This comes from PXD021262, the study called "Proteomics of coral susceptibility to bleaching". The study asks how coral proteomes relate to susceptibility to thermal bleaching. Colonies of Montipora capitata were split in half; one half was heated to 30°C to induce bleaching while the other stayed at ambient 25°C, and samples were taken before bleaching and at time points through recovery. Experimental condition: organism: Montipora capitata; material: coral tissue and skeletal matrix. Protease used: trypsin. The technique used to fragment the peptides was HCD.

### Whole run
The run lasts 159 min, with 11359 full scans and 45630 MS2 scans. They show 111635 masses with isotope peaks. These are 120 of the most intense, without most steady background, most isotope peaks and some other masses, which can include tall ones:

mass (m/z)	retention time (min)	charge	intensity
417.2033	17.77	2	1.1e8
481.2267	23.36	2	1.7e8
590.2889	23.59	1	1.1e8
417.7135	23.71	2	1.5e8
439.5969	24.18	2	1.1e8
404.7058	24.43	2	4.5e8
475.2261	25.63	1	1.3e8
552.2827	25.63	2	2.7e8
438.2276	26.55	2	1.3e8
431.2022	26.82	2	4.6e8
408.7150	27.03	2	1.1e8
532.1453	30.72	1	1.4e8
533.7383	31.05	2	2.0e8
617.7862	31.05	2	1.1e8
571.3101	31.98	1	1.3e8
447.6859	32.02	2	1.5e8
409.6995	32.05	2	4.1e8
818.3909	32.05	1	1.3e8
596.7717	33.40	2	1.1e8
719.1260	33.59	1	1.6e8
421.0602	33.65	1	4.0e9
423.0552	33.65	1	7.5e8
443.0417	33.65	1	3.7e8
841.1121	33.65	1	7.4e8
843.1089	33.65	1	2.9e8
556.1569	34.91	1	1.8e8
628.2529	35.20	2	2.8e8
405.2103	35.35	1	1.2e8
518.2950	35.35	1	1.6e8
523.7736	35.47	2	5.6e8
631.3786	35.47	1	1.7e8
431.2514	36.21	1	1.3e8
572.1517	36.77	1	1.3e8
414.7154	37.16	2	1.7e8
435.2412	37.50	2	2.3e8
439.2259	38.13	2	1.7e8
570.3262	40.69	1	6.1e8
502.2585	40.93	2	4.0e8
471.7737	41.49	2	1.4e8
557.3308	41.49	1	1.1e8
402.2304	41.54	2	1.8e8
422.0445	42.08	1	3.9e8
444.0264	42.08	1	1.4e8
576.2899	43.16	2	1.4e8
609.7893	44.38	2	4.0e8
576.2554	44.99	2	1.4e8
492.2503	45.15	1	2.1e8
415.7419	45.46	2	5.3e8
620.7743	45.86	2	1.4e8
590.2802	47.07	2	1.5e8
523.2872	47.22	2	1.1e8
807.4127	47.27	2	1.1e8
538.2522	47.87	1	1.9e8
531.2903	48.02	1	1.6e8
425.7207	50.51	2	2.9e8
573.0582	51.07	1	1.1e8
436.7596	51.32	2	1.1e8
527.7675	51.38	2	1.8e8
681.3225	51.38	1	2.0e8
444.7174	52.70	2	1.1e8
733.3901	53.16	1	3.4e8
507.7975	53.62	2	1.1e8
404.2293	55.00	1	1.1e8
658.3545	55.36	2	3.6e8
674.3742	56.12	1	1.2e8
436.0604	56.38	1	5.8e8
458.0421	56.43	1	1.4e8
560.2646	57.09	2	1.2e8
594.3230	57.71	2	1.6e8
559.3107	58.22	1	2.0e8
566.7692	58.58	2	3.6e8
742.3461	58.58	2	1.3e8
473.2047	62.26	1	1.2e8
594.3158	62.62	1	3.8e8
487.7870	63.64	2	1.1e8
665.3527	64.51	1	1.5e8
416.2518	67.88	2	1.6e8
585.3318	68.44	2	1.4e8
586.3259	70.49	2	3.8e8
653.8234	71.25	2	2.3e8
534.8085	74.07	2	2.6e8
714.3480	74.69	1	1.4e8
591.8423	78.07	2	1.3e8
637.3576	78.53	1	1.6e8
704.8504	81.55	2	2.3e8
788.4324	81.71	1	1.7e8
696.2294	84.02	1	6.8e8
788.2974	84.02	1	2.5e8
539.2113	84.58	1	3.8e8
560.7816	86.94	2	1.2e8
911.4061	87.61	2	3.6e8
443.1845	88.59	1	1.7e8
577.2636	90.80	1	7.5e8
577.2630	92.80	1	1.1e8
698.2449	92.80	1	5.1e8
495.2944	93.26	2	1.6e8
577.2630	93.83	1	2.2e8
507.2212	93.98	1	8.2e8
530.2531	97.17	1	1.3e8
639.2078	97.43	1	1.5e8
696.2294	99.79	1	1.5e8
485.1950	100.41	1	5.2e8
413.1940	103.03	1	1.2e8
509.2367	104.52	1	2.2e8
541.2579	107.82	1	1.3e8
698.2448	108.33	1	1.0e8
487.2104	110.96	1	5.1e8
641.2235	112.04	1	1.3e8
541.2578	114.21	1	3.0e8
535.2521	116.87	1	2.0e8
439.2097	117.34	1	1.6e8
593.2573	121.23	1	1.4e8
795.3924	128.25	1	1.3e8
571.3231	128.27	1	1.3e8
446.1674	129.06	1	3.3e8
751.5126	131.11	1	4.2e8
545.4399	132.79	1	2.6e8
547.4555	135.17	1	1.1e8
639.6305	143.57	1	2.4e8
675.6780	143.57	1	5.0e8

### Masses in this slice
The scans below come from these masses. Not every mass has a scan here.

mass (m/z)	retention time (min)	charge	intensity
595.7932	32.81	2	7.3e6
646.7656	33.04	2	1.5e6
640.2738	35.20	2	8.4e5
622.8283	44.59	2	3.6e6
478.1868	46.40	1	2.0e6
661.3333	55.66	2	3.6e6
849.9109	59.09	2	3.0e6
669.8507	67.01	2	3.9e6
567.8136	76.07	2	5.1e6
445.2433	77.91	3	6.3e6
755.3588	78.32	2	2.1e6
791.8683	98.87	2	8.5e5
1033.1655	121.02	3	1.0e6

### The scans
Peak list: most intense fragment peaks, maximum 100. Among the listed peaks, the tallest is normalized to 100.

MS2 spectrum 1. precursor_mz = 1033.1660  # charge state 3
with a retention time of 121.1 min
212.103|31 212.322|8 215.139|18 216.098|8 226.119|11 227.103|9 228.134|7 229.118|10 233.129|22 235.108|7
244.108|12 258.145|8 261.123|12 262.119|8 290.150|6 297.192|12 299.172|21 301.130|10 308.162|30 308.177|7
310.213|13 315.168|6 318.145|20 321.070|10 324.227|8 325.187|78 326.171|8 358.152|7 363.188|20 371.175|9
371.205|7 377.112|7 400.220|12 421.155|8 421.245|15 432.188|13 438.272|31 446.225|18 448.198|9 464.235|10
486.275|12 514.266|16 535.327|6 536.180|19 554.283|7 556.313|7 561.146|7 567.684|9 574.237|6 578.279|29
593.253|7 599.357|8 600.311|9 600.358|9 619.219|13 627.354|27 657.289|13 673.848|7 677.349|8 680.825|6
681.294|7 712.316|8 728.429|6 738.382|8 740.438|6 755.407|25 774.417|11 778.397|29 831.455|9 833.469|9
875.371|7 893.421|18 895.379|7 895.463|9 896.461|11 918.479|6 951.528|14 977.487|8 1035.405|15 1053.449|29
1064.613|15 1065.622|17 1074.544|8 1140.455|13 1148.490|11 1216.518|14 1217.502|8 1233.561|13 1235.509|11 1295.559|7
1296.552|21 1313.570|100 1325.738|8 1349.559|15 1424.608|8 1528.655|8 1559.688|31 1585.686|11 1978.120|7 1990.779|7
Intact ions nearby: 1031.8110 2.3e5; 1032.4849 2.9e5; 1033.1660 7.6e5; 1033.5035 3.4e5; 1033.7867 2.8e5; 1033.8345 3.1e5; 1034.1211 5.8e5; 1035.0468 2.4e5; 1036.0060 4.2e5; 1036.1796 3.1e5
Top hit: unidentified

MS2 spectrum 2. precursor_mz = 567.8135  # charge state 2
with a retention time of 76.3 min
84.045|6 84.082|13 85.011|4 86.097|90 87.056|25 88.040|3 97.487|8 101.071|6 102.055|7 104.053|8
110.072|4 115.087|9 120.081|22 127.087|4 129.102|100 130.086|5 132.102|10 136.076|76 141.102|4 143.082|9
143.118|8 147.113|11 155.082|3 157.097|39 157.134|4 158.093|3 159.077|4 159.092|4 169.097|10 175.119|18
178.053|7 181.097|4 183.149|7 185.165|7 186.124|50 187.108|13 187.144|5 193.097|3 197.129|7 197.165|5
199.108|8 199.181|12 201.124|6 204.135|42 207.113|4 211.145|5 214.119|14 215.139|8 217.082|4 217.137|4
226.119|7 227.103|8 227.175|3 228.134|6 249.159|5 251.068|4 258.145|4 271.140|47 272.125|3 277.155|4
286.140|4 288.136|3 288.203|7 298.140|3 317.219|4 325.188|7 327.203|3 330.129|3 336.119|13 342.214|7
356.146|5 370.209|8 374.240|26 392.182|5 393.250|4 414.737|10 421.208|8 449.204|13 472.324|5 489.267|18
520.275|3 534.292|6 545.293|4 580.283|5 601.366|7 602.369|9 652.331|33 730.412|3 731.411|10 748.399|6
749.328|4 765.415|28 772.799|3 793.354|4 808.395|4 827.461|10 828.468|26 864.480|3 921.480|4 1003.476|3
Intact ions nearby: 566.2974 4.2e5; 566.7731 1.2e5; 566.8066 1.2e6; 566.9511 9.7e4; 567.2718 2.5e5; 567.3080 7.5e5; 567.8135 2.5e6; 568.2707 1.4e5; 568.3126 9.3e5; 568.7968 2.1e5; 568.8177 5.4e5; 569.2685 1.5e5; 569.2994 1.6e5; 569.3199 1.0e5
Top hit: GVNVIYDGIGK
Match confidence: 99%
Identified fragments: Imm-K-NH3 = 84.082, Imm-L/I = 86.097, Imm-N = 87.056, Imm-D = 88.040, a2 = 129.102, y1-NH3 = 130.086, Imm-Y = 136.076, y1 = 147.113, b2 = 157.097, y2-H2O = 186.124, y2-NH3 = 187.108, y2 = 204.135, internal VN = 214.119, internal GIG = 228.134, internal IY-CO = 249.159, b3 = 271.140, internal IY = 277.155, internal DGI = 286.140, y3 = 317.219, internal NVI = 327.203, internal YDG = 336.119, a4 = 342.214, b4 = 370.209, y4 = 374.240, internal IYD = 392.182, internal IYDG = 449.204, y5 = 489.267, y6 = 652.331, y7 = 765.415, y8 = 864.480

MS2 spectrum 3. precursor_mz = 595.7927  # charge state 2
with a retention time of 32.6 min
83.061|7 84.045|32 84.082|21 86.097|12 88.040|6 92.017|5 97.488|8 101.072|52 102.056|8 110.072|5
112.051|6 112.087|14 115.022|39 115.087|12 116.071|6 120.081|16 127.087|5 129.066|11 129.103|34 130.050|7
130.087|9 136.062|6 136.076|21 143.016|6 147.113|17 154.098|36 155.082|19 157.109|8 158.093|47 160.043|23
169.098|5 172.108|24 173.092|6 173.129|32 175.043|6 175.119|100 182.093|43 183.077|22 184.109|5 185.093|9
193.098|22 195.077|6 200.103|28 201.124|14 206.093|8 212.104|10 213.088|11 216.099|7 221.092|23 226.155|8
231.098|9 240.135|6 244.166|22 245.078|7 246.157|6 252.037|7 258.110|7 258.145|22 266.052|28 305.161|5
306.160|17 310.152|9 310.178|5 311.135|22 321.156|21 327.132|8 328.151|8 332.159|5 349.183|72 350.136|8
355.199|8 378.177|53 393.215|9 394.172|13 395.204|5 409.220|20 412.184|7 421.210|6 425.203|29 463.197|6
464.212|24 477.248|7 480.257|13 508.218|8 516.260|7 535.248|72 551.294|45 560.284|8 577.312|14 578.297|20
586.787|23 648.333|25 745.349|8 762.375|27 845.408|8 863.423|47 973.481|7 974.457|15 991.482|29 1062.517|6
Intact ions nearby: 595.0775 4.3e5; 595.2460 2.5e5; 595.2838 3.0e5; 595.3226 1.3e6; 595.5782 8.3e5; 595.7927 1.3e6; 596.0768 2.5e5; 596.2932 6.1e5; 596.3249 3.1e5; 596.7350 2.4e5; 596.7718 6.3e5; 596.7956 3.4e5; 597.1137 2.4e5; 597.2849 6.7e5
Top hit: QAQTNIADSSR
Match confidence: 99%
Identified fragments: Imm-Q-NH3 = 84.045, Imm-L/I = 86.097, Imm-D = 88.040, a1 = 101.072, Imm-R-NH3 = 112.087, y1-H2O = 157.109, y1-NH3 = 158.093, a2 = 172.108, y1 = 175.119, b2-H2O = 182.093, b2-NH3 = 183.077, b2 = 200.103, internal TN = 216.099, b3-H2O = 310.152, b3-NH3 = 311.135, y3-NH3 = 332.159, y3 = 349.183, b4-NH3 = 412.184, y4 = 464.212, y5 = 535.248, prec-H2O^2 = 586.787, y6 = 648.333, y7-NH3 = 745.349, y7 = 762.375, y8-H2O = 845.408, y8 = 863.423, y9-NH3 = 974.457, y9 = 991.482, y10 = 1062.517

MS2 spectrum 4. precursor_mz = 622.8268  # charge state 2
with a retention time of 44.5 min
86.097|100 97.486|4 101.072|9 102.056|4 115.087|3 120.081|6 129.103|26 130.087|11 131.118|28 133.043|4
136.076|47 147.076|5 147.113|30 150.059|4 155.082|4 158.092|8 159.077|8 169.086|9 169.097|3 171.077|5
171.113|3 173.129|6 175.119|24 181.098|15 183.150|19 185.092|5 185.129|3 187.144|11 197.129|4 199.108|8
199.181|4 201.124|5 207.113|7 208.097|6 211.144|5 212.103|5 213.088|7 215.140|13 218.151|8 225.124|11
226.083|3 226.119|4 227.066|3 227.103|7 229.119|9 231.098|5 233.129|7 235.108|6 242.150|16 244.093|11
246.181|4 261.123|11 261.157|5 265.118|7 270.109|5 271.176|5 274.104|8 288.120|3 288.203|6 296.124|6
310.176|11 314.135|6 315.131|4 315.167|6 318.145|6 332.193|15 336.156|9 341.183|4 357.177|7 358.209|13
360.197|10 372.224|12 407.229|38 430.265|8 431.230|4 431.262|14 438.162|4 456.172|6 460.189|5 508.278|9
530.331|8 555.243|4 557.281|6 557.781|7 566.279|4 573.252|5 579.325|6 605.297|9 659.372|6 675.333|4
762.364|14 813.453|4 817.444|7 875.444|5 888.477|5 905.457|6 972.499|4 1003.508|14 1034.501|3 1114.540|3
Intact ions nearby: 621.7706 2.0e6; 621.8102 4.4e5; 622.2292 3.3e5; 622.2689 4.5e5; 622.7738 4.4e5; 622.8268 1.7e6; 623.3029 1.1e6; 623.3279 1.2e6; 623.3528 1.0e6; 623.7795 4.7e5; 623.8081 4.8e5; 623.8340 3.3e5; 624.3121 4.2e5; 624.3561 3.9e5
Top hit: IQN(deam)AGTEVVNAK
Match confidence: 95%
Identified fragments: Imm-L/I = 86.097, Imm-Q = 101.072, Imm-E = 102.056, y1-H2O = 129.103, y1-NH3 = 130.087, y1 = 147.113, y2-NH3 = 201.124, y2 = 218.151, b2-NH3 = 225.124, b2 = 242.150, internal N(deam)AG = 244.093, internal GTE-H2O = 270.109, internal GTE = 288.120, internal QN(deam)A = 315.131, y3-NH3 = 315.167, y3 = 332.193, b3 = 357.177, y4 = 431.262, y5 = 530.331, y11-H2O^2 = 557.281, y11-H2O^2 M+1 = 557.781, y6 = 659.372, y8 = 817.444, y9 = 888.477, y10 = 1003.508, y11-NH3 = 1114.540

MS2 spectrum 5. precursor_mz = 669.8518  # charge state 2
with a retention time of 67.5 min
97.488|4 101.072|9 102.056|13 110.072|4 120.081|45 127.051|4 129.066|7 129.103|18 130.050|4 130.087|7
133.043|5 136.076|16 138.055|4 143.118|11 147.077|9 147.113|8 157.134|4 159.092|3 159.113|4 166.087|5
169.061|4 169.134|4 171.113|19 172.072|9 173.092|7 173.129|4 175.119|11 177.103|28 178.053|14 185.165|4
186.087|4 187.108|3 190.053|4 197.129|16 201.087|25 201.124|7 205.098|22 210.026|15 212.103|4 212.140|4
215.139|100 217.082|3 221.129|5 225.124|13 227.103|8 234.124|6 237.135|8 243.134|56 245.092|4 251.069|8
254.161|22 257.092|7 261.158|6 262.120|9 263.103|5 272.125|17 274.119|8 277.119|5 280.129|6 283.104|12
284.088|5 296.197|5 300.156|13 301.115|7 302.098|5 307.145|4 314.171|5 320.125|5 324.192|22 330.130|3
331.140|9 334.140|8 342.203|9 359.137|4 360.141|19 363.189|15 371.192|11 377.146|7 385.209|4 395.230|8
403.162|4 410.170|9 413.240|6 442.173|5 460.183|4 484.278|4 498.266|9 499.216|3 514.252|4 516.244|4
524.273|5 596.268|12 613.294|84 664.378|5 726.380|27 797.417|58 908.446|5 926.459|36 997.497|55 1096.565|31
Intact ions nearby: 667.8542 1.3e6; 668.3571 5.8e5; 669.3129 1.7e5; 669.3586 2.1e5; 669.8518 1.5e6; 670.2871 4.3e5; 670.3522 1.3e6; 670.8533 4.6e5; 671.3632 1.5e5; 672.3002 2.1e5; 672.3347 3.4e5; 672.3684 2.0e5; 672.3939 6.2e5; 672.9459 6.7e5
Top hit: EIVAEAIPRPED
Match confidence: 99%
Identified fragments: a1 = 102.056, internal VA-CO = 143.118, internal VA = 171.113, internal AE-CO = 173.092, internal AE = 201.087, a2 = 215.139, b2-H2O = 225.124, internal PE = 227.103, b2 = 243.134, internal PR = 254.161, internal AEA = 272.125, internal VAE = 300.156, internal EAI = 314.171, b3-H2O = 324.192, b3 = 342.203, y3 = 360.141, internal VAEA = 371.192, internal AEAI = 385.209, b4-H2O = 395.230, b4 = 413.240, y4-NH3 = 499.216, y4 = 516.244, b5-H2O = 524.273, y5-NH3 = 596.268, y5 = 613.294, y6 = 726.380, y7 = 797.417, y8-H2O = 908.446, y8 = 926.459, y9 = 997.497, y10 = 1096.565

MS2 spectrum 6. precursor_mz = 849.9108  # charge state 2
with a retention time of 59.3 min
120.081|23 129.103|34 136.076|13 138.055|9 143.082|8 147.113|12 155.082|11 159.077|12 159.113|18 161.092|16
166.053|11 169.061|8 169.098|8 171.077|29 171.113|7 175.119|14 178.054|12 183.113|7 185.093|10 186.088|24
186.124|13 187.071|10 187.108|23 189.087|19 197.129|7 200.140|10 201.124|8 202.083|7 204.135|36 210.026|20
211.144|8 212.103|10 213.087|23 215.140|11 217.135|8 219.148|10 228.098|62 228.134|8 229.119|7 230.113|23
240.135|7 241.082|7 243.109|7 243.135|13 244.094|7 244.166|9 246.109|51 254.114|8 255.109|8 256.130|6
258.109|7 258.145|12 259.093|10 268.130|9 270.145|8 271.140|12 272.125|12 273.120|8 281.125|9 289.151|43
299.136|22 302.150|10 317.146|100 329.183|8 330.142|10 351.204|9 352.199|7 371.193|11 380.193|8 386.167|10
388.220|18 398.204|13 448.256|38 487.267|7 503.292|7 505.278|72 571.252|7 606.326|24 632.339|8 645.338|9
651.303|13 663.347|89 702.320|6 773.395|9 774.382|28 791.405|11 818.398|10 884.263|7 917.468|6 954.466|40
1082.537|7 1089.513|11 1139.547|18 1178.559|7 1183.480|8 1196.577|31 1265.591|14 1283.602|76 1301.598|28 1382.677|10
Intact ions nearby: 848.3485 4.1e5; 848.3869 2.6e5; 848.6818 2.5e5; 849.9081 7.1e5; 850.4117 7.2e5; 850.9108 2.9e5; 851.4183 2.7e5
Top hit: STGAVSGGQYQGTGPFGK
Match confidence: 99%
Identified fragments: Imm-F = 120.081, y1-H2O = 129.103, Imm-Y = 136.076, y1 = 147.113, internal GP = 155.082, internal TG = 159.077, a2 = 161.092, b2-H2O = 171.077, internal AV = 171.113, internal GQ = 186.088, y2-H2O = 186.124, y2-NH3 = 187.108, b2 = 189.087, internal SGG = 202.083, y2 = 204.135, internal TGA-H2O = 212.103, b3-H2O = 228.098, internal GAV = 228.134, internal TGA = 230.113, internal AVS-H2O = 240.135, internal GGQ = 243.109, b3 = 246.109, internal TGP = 256.130, internal AVS = 258.145, a4 = 289.151, b4-H2O = 299.136, internal GPF = 302.150, b4 = 317.146, internal TGAV = 329.183, internal SGGQ = 330.142, y3 = 351.204, b5-H2O = 398.204, y4 = 448.256, y5 = 505.278, y6 = 606.326, y7-H2O = 645.338, y7 = 663.347, y8-H2O = 773.395, y8-NH3 = 774.382, y8 = 791.405, y9 = 954.466, y10 = 1082.537, y11 = 1139.547, y12-H2O = 1178.559, y12 = 1196.577, y13-H2O = 1265.591, y13 = 1283.602, y14 = 1382.677

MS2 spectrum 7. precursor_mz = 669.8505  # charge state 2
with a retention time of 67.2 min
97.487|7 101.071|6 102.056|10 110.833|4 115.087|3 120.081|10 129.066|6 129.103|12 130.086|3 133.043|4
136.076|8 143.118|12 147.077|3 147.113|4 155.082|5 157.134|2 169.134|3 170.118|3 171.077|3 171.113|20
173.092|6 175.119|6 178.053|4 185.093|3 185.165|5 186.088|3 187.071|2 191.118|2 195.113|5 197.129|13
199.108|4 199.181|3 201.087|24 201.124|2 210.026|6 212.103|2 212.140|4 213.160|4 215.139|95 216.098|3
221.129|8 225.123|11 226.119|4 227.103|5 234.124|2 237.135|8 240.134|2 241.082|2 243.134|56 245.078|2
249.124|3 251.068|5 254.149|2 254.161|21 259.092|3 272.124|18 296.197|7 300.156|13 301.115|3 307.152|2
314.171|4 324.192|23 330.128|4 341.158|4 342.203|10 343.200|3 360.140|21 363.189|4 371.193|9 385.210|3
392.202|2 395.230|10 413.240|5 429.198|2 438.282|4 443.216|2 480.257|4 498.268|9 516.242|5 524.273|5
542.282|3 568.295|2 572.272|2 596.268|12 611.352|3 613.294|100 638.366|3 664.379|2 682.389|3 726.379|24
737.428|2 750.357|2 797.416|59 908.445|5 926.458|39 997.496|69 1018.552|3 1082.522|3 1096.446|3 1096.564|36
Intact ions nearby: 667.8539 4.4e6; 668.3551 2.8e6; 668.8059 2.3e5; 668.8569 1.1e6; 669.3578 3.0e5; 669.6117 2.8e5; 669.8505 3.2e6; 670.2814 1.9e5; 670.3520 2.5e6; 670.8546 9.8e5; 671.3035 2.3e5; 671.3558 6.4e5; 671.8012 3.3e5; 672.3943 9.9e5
Same precursor as scan 5 and at about the same time. Recurring here: that scan's y3, y4, y5, y6, y7, y8, y9 and y10.
Top hit: EIVAEAIPRPED
Match confidence: 99%
Identified fragments: a1 = 102.056, internal VA-CO = 143.118, internal VA = 171.113, internal AE-CO = 173.092, internal IV-CO = 185.165, internal PE-CO = 199.108, internal AE = 201.087, internal IV = 213.160, a2 = 215.139, b2-H2O = 225.123, internal PE = 227.103, b2 = 243.134, y2-H2O = 245.078, internal PR = 254.161, internal AEA = 272.124, internal VAE = 300.156, internal EAI = 314.171, b3-H2O = 324.192, b3 = 342.203, y3 = 360.140, internal VAEA = 371.193, internal AEAI = 385.210, b4-H2O = 395.230, b4 = 413.240, internal AIPR = 438.282, internal PRPE = 480.257, y4 = 516.242, b5-H2O = 524.273, b5 = 542.282, y5-NH3 = 596.268, y5 = 613.294, y6 = 726.379, y7 = 797.416, y8-H2O = 908.445, y8 = 926.458, y9 = 997.496, y10 = 1096.564

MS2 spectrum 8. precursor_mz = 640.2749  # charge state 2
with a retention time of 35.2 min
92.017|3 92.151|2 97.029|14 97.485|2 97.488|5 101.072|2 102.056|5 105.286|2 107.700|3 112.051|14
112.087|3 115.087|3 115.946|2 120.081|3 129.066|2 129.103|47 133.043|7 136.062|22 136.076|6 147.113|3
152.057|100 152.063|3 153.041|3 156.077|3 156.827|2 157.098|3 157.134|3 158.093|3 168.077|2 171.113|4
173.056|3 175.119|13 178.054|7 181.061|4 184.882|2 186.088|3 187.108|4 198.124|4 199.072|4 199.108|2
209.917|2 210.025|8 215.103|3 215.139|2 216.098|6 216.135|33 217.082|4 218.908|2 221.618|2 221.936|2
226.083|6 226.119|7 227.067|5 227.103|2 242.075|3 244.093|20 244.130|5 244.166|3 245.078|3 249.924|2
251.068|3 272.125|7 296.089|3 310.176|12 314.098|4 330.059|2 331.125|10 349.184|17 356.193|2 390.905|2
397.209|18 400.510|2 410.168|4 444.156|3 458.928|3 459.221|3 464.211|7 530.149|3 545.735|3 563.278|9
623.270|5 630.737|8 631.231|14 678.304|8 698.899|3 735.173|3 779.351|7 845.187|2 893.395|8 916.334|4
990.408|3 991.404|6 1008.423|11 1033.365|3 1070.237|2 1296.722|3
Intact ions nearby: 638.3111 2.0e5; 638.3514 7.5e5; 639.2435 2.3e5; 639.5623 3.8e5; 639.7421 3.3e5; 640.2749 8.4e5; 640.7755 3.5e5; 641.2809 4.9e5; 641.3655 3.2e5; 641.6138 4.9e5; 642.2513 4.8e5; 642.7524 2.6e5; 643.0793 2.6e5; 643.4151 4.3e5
Top hit: DGVDNTDVDSSR
Match confidence: 99%
Identified fragments: Imm-R-NH3 = 112.087, y1-NH3 = 158.093, b2 = 173.056, y1 = 175.119, a3 = 244.130, b3 = 272.125, y3 = 349.184, y4 = 464.211, y10-NH3^2 = 545.735, y5 = 563.278, y6 = 678.304, y7 = 779.351, y8 = 893.395, y9-H2O = 990.408, y9-NH3 = 991.404, y9 = 1008.423

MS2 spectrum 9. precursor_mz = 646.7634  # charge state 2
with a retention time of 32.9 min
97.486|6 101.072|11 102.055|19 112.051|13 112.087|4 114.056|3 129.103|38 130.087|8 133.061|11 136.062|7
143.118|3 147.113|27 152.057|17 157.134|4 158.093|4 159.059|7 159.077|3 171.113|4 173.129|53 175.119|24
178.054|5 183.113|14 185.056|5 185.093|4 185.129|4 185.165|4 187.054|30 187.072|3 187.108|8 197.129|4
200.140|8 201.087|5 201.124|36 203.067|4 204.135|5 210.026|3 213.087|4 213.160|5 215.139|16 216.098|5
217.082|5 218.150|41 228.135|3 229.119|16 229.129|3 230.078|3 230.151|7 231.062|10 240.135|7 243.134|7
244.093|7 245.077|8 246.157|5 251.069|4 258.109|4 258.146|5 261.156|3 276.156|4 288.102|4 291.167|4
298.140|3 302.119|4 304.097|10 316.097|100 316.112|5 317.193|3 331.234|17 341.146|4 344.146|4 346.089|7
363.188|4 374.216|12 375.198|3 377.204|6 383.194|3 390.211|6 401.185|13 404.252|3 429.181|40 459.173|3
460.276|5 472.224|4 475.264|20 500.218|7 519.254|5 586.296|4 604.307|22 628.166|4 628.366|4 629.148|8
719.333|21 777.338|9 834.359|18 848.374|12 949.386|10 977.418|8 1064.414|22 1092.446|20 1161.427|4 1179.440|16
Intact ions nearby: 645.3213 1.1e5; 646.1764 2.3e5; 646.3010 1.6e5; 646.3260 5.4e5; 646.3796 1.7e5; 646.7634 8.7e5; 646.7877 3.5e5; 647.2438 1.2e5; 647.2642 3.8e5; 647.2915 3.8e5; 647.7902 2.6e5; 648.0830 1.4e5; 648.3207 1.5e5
Top hit: LDDDDDETGAAR
Match confidence: 90%
Identified fragments: Imm-E = 102.055, Imm-R-NH3 = 112.087, y1-NH3 = 158.093, y1 = 175.119, a2 = 201.124, b2 = 229.119, y2-NH3 = 229.129, y2 = 246.157, y3 = 317.193, b3 = 344.146, internal DDD = 346.089, y4 = 374.216, b4 = 459.173, y5 = 475.264, y6-H2O = 586.296, y6 = 604.307, y7 = 719.333, y8 = 834.359, y9 = 949.386, y10 = 1064.414, y11-H2O = 1161.427, y11 = 1179.440

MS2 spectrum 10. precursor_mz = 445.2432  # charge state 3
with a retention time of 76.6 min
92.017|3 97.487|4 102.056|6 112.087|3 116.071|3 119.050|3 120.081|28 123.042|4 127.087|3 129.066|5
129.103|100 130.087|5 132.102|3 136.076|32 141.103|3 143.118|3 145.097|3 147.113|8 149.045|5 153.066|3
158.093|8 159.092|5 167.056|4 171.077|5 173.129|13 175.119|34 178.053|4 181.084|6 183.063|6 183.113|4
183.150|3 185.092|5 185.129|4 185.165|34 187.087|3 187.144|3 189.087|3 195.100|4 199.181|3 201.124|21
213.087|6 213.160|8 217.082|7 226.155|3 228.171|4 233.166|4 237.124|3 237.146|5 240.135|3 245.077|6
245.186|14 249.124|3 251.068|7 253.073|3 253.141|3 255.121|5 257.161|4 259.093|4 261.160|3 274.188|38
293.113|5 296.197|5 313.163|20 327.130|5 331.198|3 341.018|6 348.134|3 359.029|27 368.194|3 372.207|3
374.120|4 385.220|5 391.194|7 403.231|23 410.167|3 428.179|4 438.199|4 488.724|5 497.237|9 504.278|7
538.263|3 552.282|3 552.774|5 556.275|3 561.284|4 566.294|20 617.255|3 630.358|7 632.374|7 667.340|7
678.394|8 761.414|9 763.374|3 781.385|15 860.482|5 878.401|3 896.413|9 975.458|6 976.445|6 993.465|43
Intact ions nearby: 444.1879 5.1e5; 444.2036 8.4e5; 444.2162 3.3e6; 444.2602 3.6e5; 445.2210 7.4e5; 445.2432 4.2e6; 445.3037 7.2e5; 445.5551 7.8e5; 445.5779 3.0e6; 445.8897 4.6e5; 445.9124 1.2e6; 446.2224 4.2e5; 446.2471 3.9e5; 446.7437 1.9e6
Top hit: IVKPDNTYEVR
Match confidence: 99%
Identified fragments: Imm-E = 102.056, Imm-R-NH3 = 112.087, Imm-Y = 136.076, y1-NH3 = 158.093, y1 = 175.119, a2 = 185.165, b2 = 213.160, y2-NH3 = 257.161, y2 = 274.188, internal PDN = 327.130, y3-H2O = 385.220, y6^2 = 391.194, y3 = 403.231, internal PDNT = 428.179, y8-NH3^2 = 488.724, y8^2 = 497.237, y9-H2O^2 = 552.282, y9-NH3^2 = 552.774, y9^2 = 561.284, y4 = 566.294, y5 = 667.340, y6-H2O = 763.374, y6 = 781.385, y7-H2O = 878.401, y7 = 896.413, y8-H2O = 975.458, y8-NH3 = 976.445, y8 = 993.465

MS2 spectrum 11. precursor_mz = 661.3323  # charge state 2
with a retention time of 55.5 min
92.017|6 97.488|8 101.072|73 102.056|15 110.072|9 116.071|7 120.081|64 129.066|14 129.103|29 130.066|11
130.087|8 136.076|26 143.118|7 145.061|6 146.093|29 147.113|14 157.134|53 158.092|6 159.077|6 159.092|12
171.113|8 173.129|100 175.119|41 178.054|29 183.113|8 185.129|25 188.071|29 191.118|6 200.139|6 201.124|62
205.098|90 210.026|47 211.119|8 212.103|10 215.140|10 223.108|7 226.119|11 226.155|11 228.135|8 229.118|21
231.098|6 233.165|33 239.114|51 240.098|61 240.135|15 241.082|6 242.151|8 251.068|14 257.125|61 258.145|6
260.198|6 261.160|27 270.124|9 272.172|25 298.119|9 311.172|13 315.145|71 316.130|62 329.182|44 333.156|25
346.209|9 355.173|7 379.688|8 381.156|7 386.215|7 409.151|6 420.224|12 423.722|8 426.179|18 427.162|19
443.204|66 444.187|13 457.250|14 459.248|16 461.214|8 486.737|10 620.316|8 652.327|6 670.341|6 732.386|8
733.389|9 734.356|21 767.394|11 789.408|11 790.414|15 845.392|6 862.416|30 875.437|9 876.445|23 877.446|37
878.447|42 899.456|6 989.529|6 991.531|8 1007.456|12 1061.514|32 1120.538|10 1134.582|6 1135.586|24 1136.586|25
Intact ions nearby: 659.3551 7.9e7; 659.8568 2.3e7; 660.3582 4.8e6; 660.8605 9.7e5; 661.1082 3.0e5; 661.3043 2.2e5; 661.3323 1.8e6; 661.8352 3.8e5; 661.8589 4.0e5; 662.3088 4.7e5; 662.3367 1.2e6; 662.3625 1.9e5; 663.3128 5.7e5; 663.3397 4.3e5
Top hit: IFAQQNYANPR
Match confidence: 90%
Identified fragments: Imm-Q = 101.072, Imm-F = 120.081, Imm-Y = 136.076, y1-NH3 = 158.092, y1 = 175.119, a2 = 233.165, b2 = 261.160, y2 = 272.172, y3 = 386.215, y4 = 457.250, y5 = 620.316, prec-H2O^2 = 652.327, y6 = 734.356, y7-NH3 = 845.392, y7 = 862.416, y9 = 1061.514

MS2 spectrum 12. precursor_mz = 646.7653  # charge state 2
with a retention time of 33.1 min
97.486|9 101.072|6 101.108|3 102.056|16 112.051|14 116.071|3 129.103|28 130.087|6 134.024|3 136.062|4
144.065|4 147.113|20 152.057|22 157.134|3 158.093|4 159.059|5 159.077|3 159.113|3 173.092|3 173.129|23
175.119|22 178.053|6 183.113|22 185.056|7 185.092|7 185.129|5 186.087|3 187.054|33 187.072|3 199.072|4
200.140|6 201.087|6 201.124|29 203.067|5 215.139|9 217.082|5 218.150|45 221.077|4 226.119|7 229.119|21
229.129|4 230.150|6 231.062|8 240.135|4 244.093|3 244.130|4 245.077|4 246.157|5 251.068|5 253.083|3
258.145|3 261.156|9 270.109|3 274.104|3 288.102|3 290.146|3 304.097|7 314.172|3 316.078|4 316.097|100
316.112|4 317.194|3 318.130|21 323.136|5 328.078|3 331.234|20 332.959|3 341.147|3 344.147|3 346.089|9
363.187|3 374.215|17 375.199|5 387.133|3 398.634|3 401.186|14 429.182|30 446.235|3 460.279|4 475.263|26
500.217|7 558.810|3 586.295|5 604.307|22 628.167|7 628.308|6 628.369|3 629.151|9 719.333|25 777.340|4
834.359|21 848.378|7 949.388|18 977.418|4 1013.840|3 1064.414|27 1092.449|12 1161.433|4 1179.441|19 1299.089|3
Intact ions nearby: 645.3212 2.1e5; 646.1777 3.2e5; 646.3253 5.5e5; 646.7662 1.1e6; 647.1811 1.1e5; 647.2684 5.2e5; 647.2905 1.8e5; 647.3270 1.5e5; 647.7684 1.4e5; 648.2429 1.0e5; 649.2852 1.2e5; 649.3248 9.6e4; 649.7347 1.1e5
Same precursor as scan 9 and at about the same time. Recurring here: scan 9's y4, y5, y6, y7, y8, y9, y10 and y11.
Top hit: LDDDDDETGAAR
Match confidence: 99%
Identified fragments: Imm-E = 102.056, y1-NH3 = 158.093, y1 = 175.119, a2 = 201.124, b2 = 229.119, y2-NH3 = 229.129, y2 = 246.157, y3 = 317.194, b3 = 344.147, internal DDD = 346.089, y4 = 374.215, y5 = 475.263, y6-H2O = 586.295, y6 = 604.307, y7 = 719.333, y8 = 834.359, y9 = 949.388, y10 = 1064.414, y11-H2O = 1161.433, y11 = 1179.441

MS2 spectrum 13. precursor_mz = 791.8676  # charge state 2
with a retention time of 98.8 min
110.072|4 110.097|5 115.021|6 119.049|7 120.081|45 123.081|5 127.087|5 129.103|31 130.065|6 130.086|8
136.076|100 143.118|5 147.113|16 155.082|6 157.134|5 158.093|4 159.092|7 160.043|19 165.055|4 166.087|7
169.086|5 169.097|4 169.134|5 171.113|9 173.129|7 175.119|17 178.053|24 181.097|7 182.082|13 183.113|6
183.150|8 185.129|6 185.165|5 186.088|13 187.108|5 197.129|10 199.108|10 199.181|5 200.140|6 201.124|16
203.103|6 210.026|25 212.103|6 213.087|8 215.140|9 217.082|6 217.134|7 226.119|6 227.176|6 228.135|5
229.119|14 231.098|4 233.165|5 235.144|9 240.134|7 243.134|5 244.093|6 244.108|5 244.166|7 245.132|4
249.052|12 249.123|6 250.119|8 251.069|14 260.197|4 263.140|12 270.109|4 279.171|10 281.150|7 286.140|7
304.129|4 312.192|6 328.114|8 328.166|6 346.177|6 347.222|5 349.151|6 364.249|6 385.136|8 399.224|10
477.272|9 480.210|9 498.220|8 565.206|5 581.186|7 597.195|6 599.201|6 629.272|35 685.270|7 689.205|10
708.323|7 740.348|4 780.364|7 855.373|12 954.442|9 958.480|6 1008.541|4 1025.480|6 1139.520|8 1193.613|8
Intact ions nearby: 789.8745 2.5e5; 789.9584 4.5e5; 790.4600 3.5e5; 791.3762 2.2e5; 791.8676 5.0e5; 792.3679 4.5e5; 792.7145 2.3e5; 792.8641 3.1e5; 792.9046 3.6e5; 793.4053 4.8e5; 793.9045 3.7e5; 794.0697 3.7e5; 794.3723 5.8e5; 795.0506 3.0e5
Top hit: LGPDDIEDVANYVY
Match confidence: 95%
Identified fragments: Imm-Y = 136.076, a2 = 143.118, b2 = 171.113, y1 = 182.082, y2-H2O = 263.140, y2 = 281.150, b5-H2O = 480.210, b5 = 498.220, b7 = 740.348, b8 = 855.373, b9 = 954.442, b10 = 1025.480, b11 = 1139.520

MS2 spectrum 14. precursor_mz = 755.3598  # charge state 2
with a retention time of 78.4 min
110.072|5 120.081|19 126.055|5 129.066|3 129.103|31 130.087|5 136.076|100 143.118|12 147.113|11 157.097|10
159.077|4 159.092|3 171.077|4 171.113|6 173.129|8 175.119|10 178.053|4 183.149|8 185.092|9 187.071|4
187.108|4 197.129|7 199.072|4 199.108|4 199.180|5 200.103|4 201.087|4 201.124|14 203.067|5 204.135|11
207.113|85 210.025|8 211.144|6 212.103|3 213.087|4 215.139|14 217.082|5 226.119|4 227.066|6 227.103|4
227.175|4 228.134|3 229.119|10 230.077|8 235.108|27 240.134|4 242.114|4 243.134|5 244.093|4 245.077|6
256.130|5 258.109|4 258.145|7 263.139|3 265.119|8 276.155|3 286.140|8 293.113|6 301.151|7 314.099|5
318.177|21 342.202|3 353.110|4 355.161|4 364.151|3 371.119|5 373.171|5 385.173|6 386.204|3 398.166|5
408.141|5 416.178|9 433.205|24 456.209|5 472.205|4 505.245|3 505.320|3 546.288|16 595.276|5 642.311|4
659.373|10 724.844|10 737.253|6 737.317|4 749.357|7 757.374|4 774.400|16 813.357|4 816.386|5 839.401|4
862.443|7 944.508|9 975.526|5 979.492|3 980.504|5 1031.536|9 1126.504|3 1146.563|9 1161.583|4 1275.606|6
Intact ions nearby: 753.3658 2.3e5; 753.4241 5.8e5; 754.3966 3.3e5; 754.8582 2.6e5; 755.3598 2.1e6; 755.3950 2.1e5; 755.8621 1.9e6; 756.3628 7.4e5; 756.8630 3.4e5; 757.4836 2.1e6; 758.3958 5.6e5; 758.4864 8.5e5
Top hit: AYEDSGIDLLDNGK
Match confidence: 99%
Identified fragments: y1-H2O = 129.103, y1-NH3 = 130.087, Imm-Y = 136.076, internal GI-CO = 143.118, y1 = 147.113, internal GI = 171.113, y2-NH3 = 187.108, internal LL-CO = 199.180, internal ID-CO = 201.124, internal DS = 203.067, y2 = 204.135, a2 = 207.113, internal ED-CO = 217.082, internal ED-H2O = 227.066, internal LL = 227.175, internal ID = 229.119, internal DN = 230.077, b2 = 235.108, internal SGI-H2O = 240.134, internal ED = 245.077, internal SGI = 258.145, internal YE-CO = 265.119, internal GID = 286.140, internal YE = 293.113, y3-NH3 = 301.151, y3 = 318.177, internal IDL = 342.202, b3 = 364.151, internal DSGI = 373.171, internal YED = 408.141, y4-NH3 = 416.178, y4 = 433.205, y5 = 546.288, y6 = 659.373, y7-NH3 = 757.374, y7 = 774.400, y9 = 944.508, y10 = 1031.536, y11 = 1146.563, y12 = 1275.606

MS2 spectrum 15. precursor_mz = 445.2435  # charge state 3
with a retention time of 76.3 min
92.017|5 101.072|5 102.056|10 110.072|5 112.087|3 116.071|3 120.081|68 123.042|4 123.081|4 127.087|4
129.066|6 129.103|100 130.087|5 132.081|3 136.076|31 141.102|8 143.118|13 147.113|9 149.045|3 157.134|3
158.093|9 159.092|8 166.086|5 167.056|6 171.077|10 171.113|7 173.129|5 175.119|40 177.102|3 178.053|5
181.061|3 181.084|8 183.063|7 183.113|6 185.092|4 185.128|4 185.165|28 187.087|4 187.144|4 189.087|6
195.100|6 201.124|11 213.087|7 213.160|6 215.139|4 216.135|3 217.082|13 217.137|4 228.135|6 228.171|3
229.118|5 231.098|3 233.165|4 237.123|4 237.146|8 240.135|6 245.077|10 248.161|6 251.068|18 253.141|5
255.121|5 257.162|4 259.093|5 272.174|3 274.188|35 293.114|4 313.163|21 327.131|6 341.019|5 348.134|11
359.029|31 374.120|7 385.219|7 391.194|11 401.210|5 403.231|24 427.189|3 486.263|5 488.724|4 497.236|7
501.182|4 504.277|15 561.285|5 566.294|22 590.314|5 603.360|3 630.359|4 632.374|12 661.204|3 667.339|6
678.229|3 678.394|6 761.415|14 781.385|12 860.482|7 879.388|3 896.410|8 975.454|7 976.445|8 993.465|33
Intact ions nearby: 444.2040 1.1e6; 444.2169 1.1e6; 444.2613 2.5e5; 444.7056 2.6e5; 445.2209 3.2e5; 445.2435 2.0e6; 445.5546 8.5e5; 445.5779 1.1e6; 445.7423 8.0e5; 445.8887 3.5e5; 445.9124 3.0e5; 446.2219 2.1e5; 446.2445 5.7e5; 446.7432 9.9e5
Same precursor as scan 10 and at about the same time. Recurring here: scan 10's y4, y5, y6, y6^2, y7, y8, y8^2 and y9^2.
Top hit: IVKPDNTYEVR
Match confidence: 99%
Identified fragments: Imm-E = 102.056, Imm-R-NH3 = 112.087, Imm-Y = 136.076, y1-NH3 = 158.093, y1 = 175.119, a2 = 185.165, b2 = 213.160, y2-NH3 = 257.162, y2 = 274.188, internal PDN = 327.131, y3-H2O = 385.219, y6^2 = 391.194, y3 = 403.231, y8-NH3^2 = 488.724, y8^2 = 497.236, y9^2 = 561.285, y4 = 566.294, y5 = 667.339, y6 = 781.385, y7-NH3 = 879.388, y7 = 896.410, y8-H2O = 975.454, y8-NH3 = 976.445, y8 = 993.465

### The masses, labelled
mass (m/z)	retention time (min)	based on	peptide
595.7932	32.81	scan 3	QAQTNIADSSR
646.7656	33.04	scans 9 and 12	LDDDDDETGAAR
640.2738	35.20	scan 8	DGVDNTDVDSSR
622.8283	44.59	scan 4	IQN(deam)AGTEVVNAK
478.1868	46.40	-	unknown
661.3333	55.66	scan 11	IFAQQNYANPR
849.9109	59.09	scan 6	STGAVSGGQYQGTGPFGK
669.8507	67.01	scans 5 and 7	EIVAEAIPRPED
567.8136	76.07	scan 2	GVNVIYDGIGK
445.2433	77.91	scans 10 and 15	IVKPDNTYEVR
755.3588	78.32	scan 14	AYEDSGIDLLDNGK
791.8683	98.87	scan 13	LGPDDIEDVANYVY
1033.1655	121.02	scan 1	unknown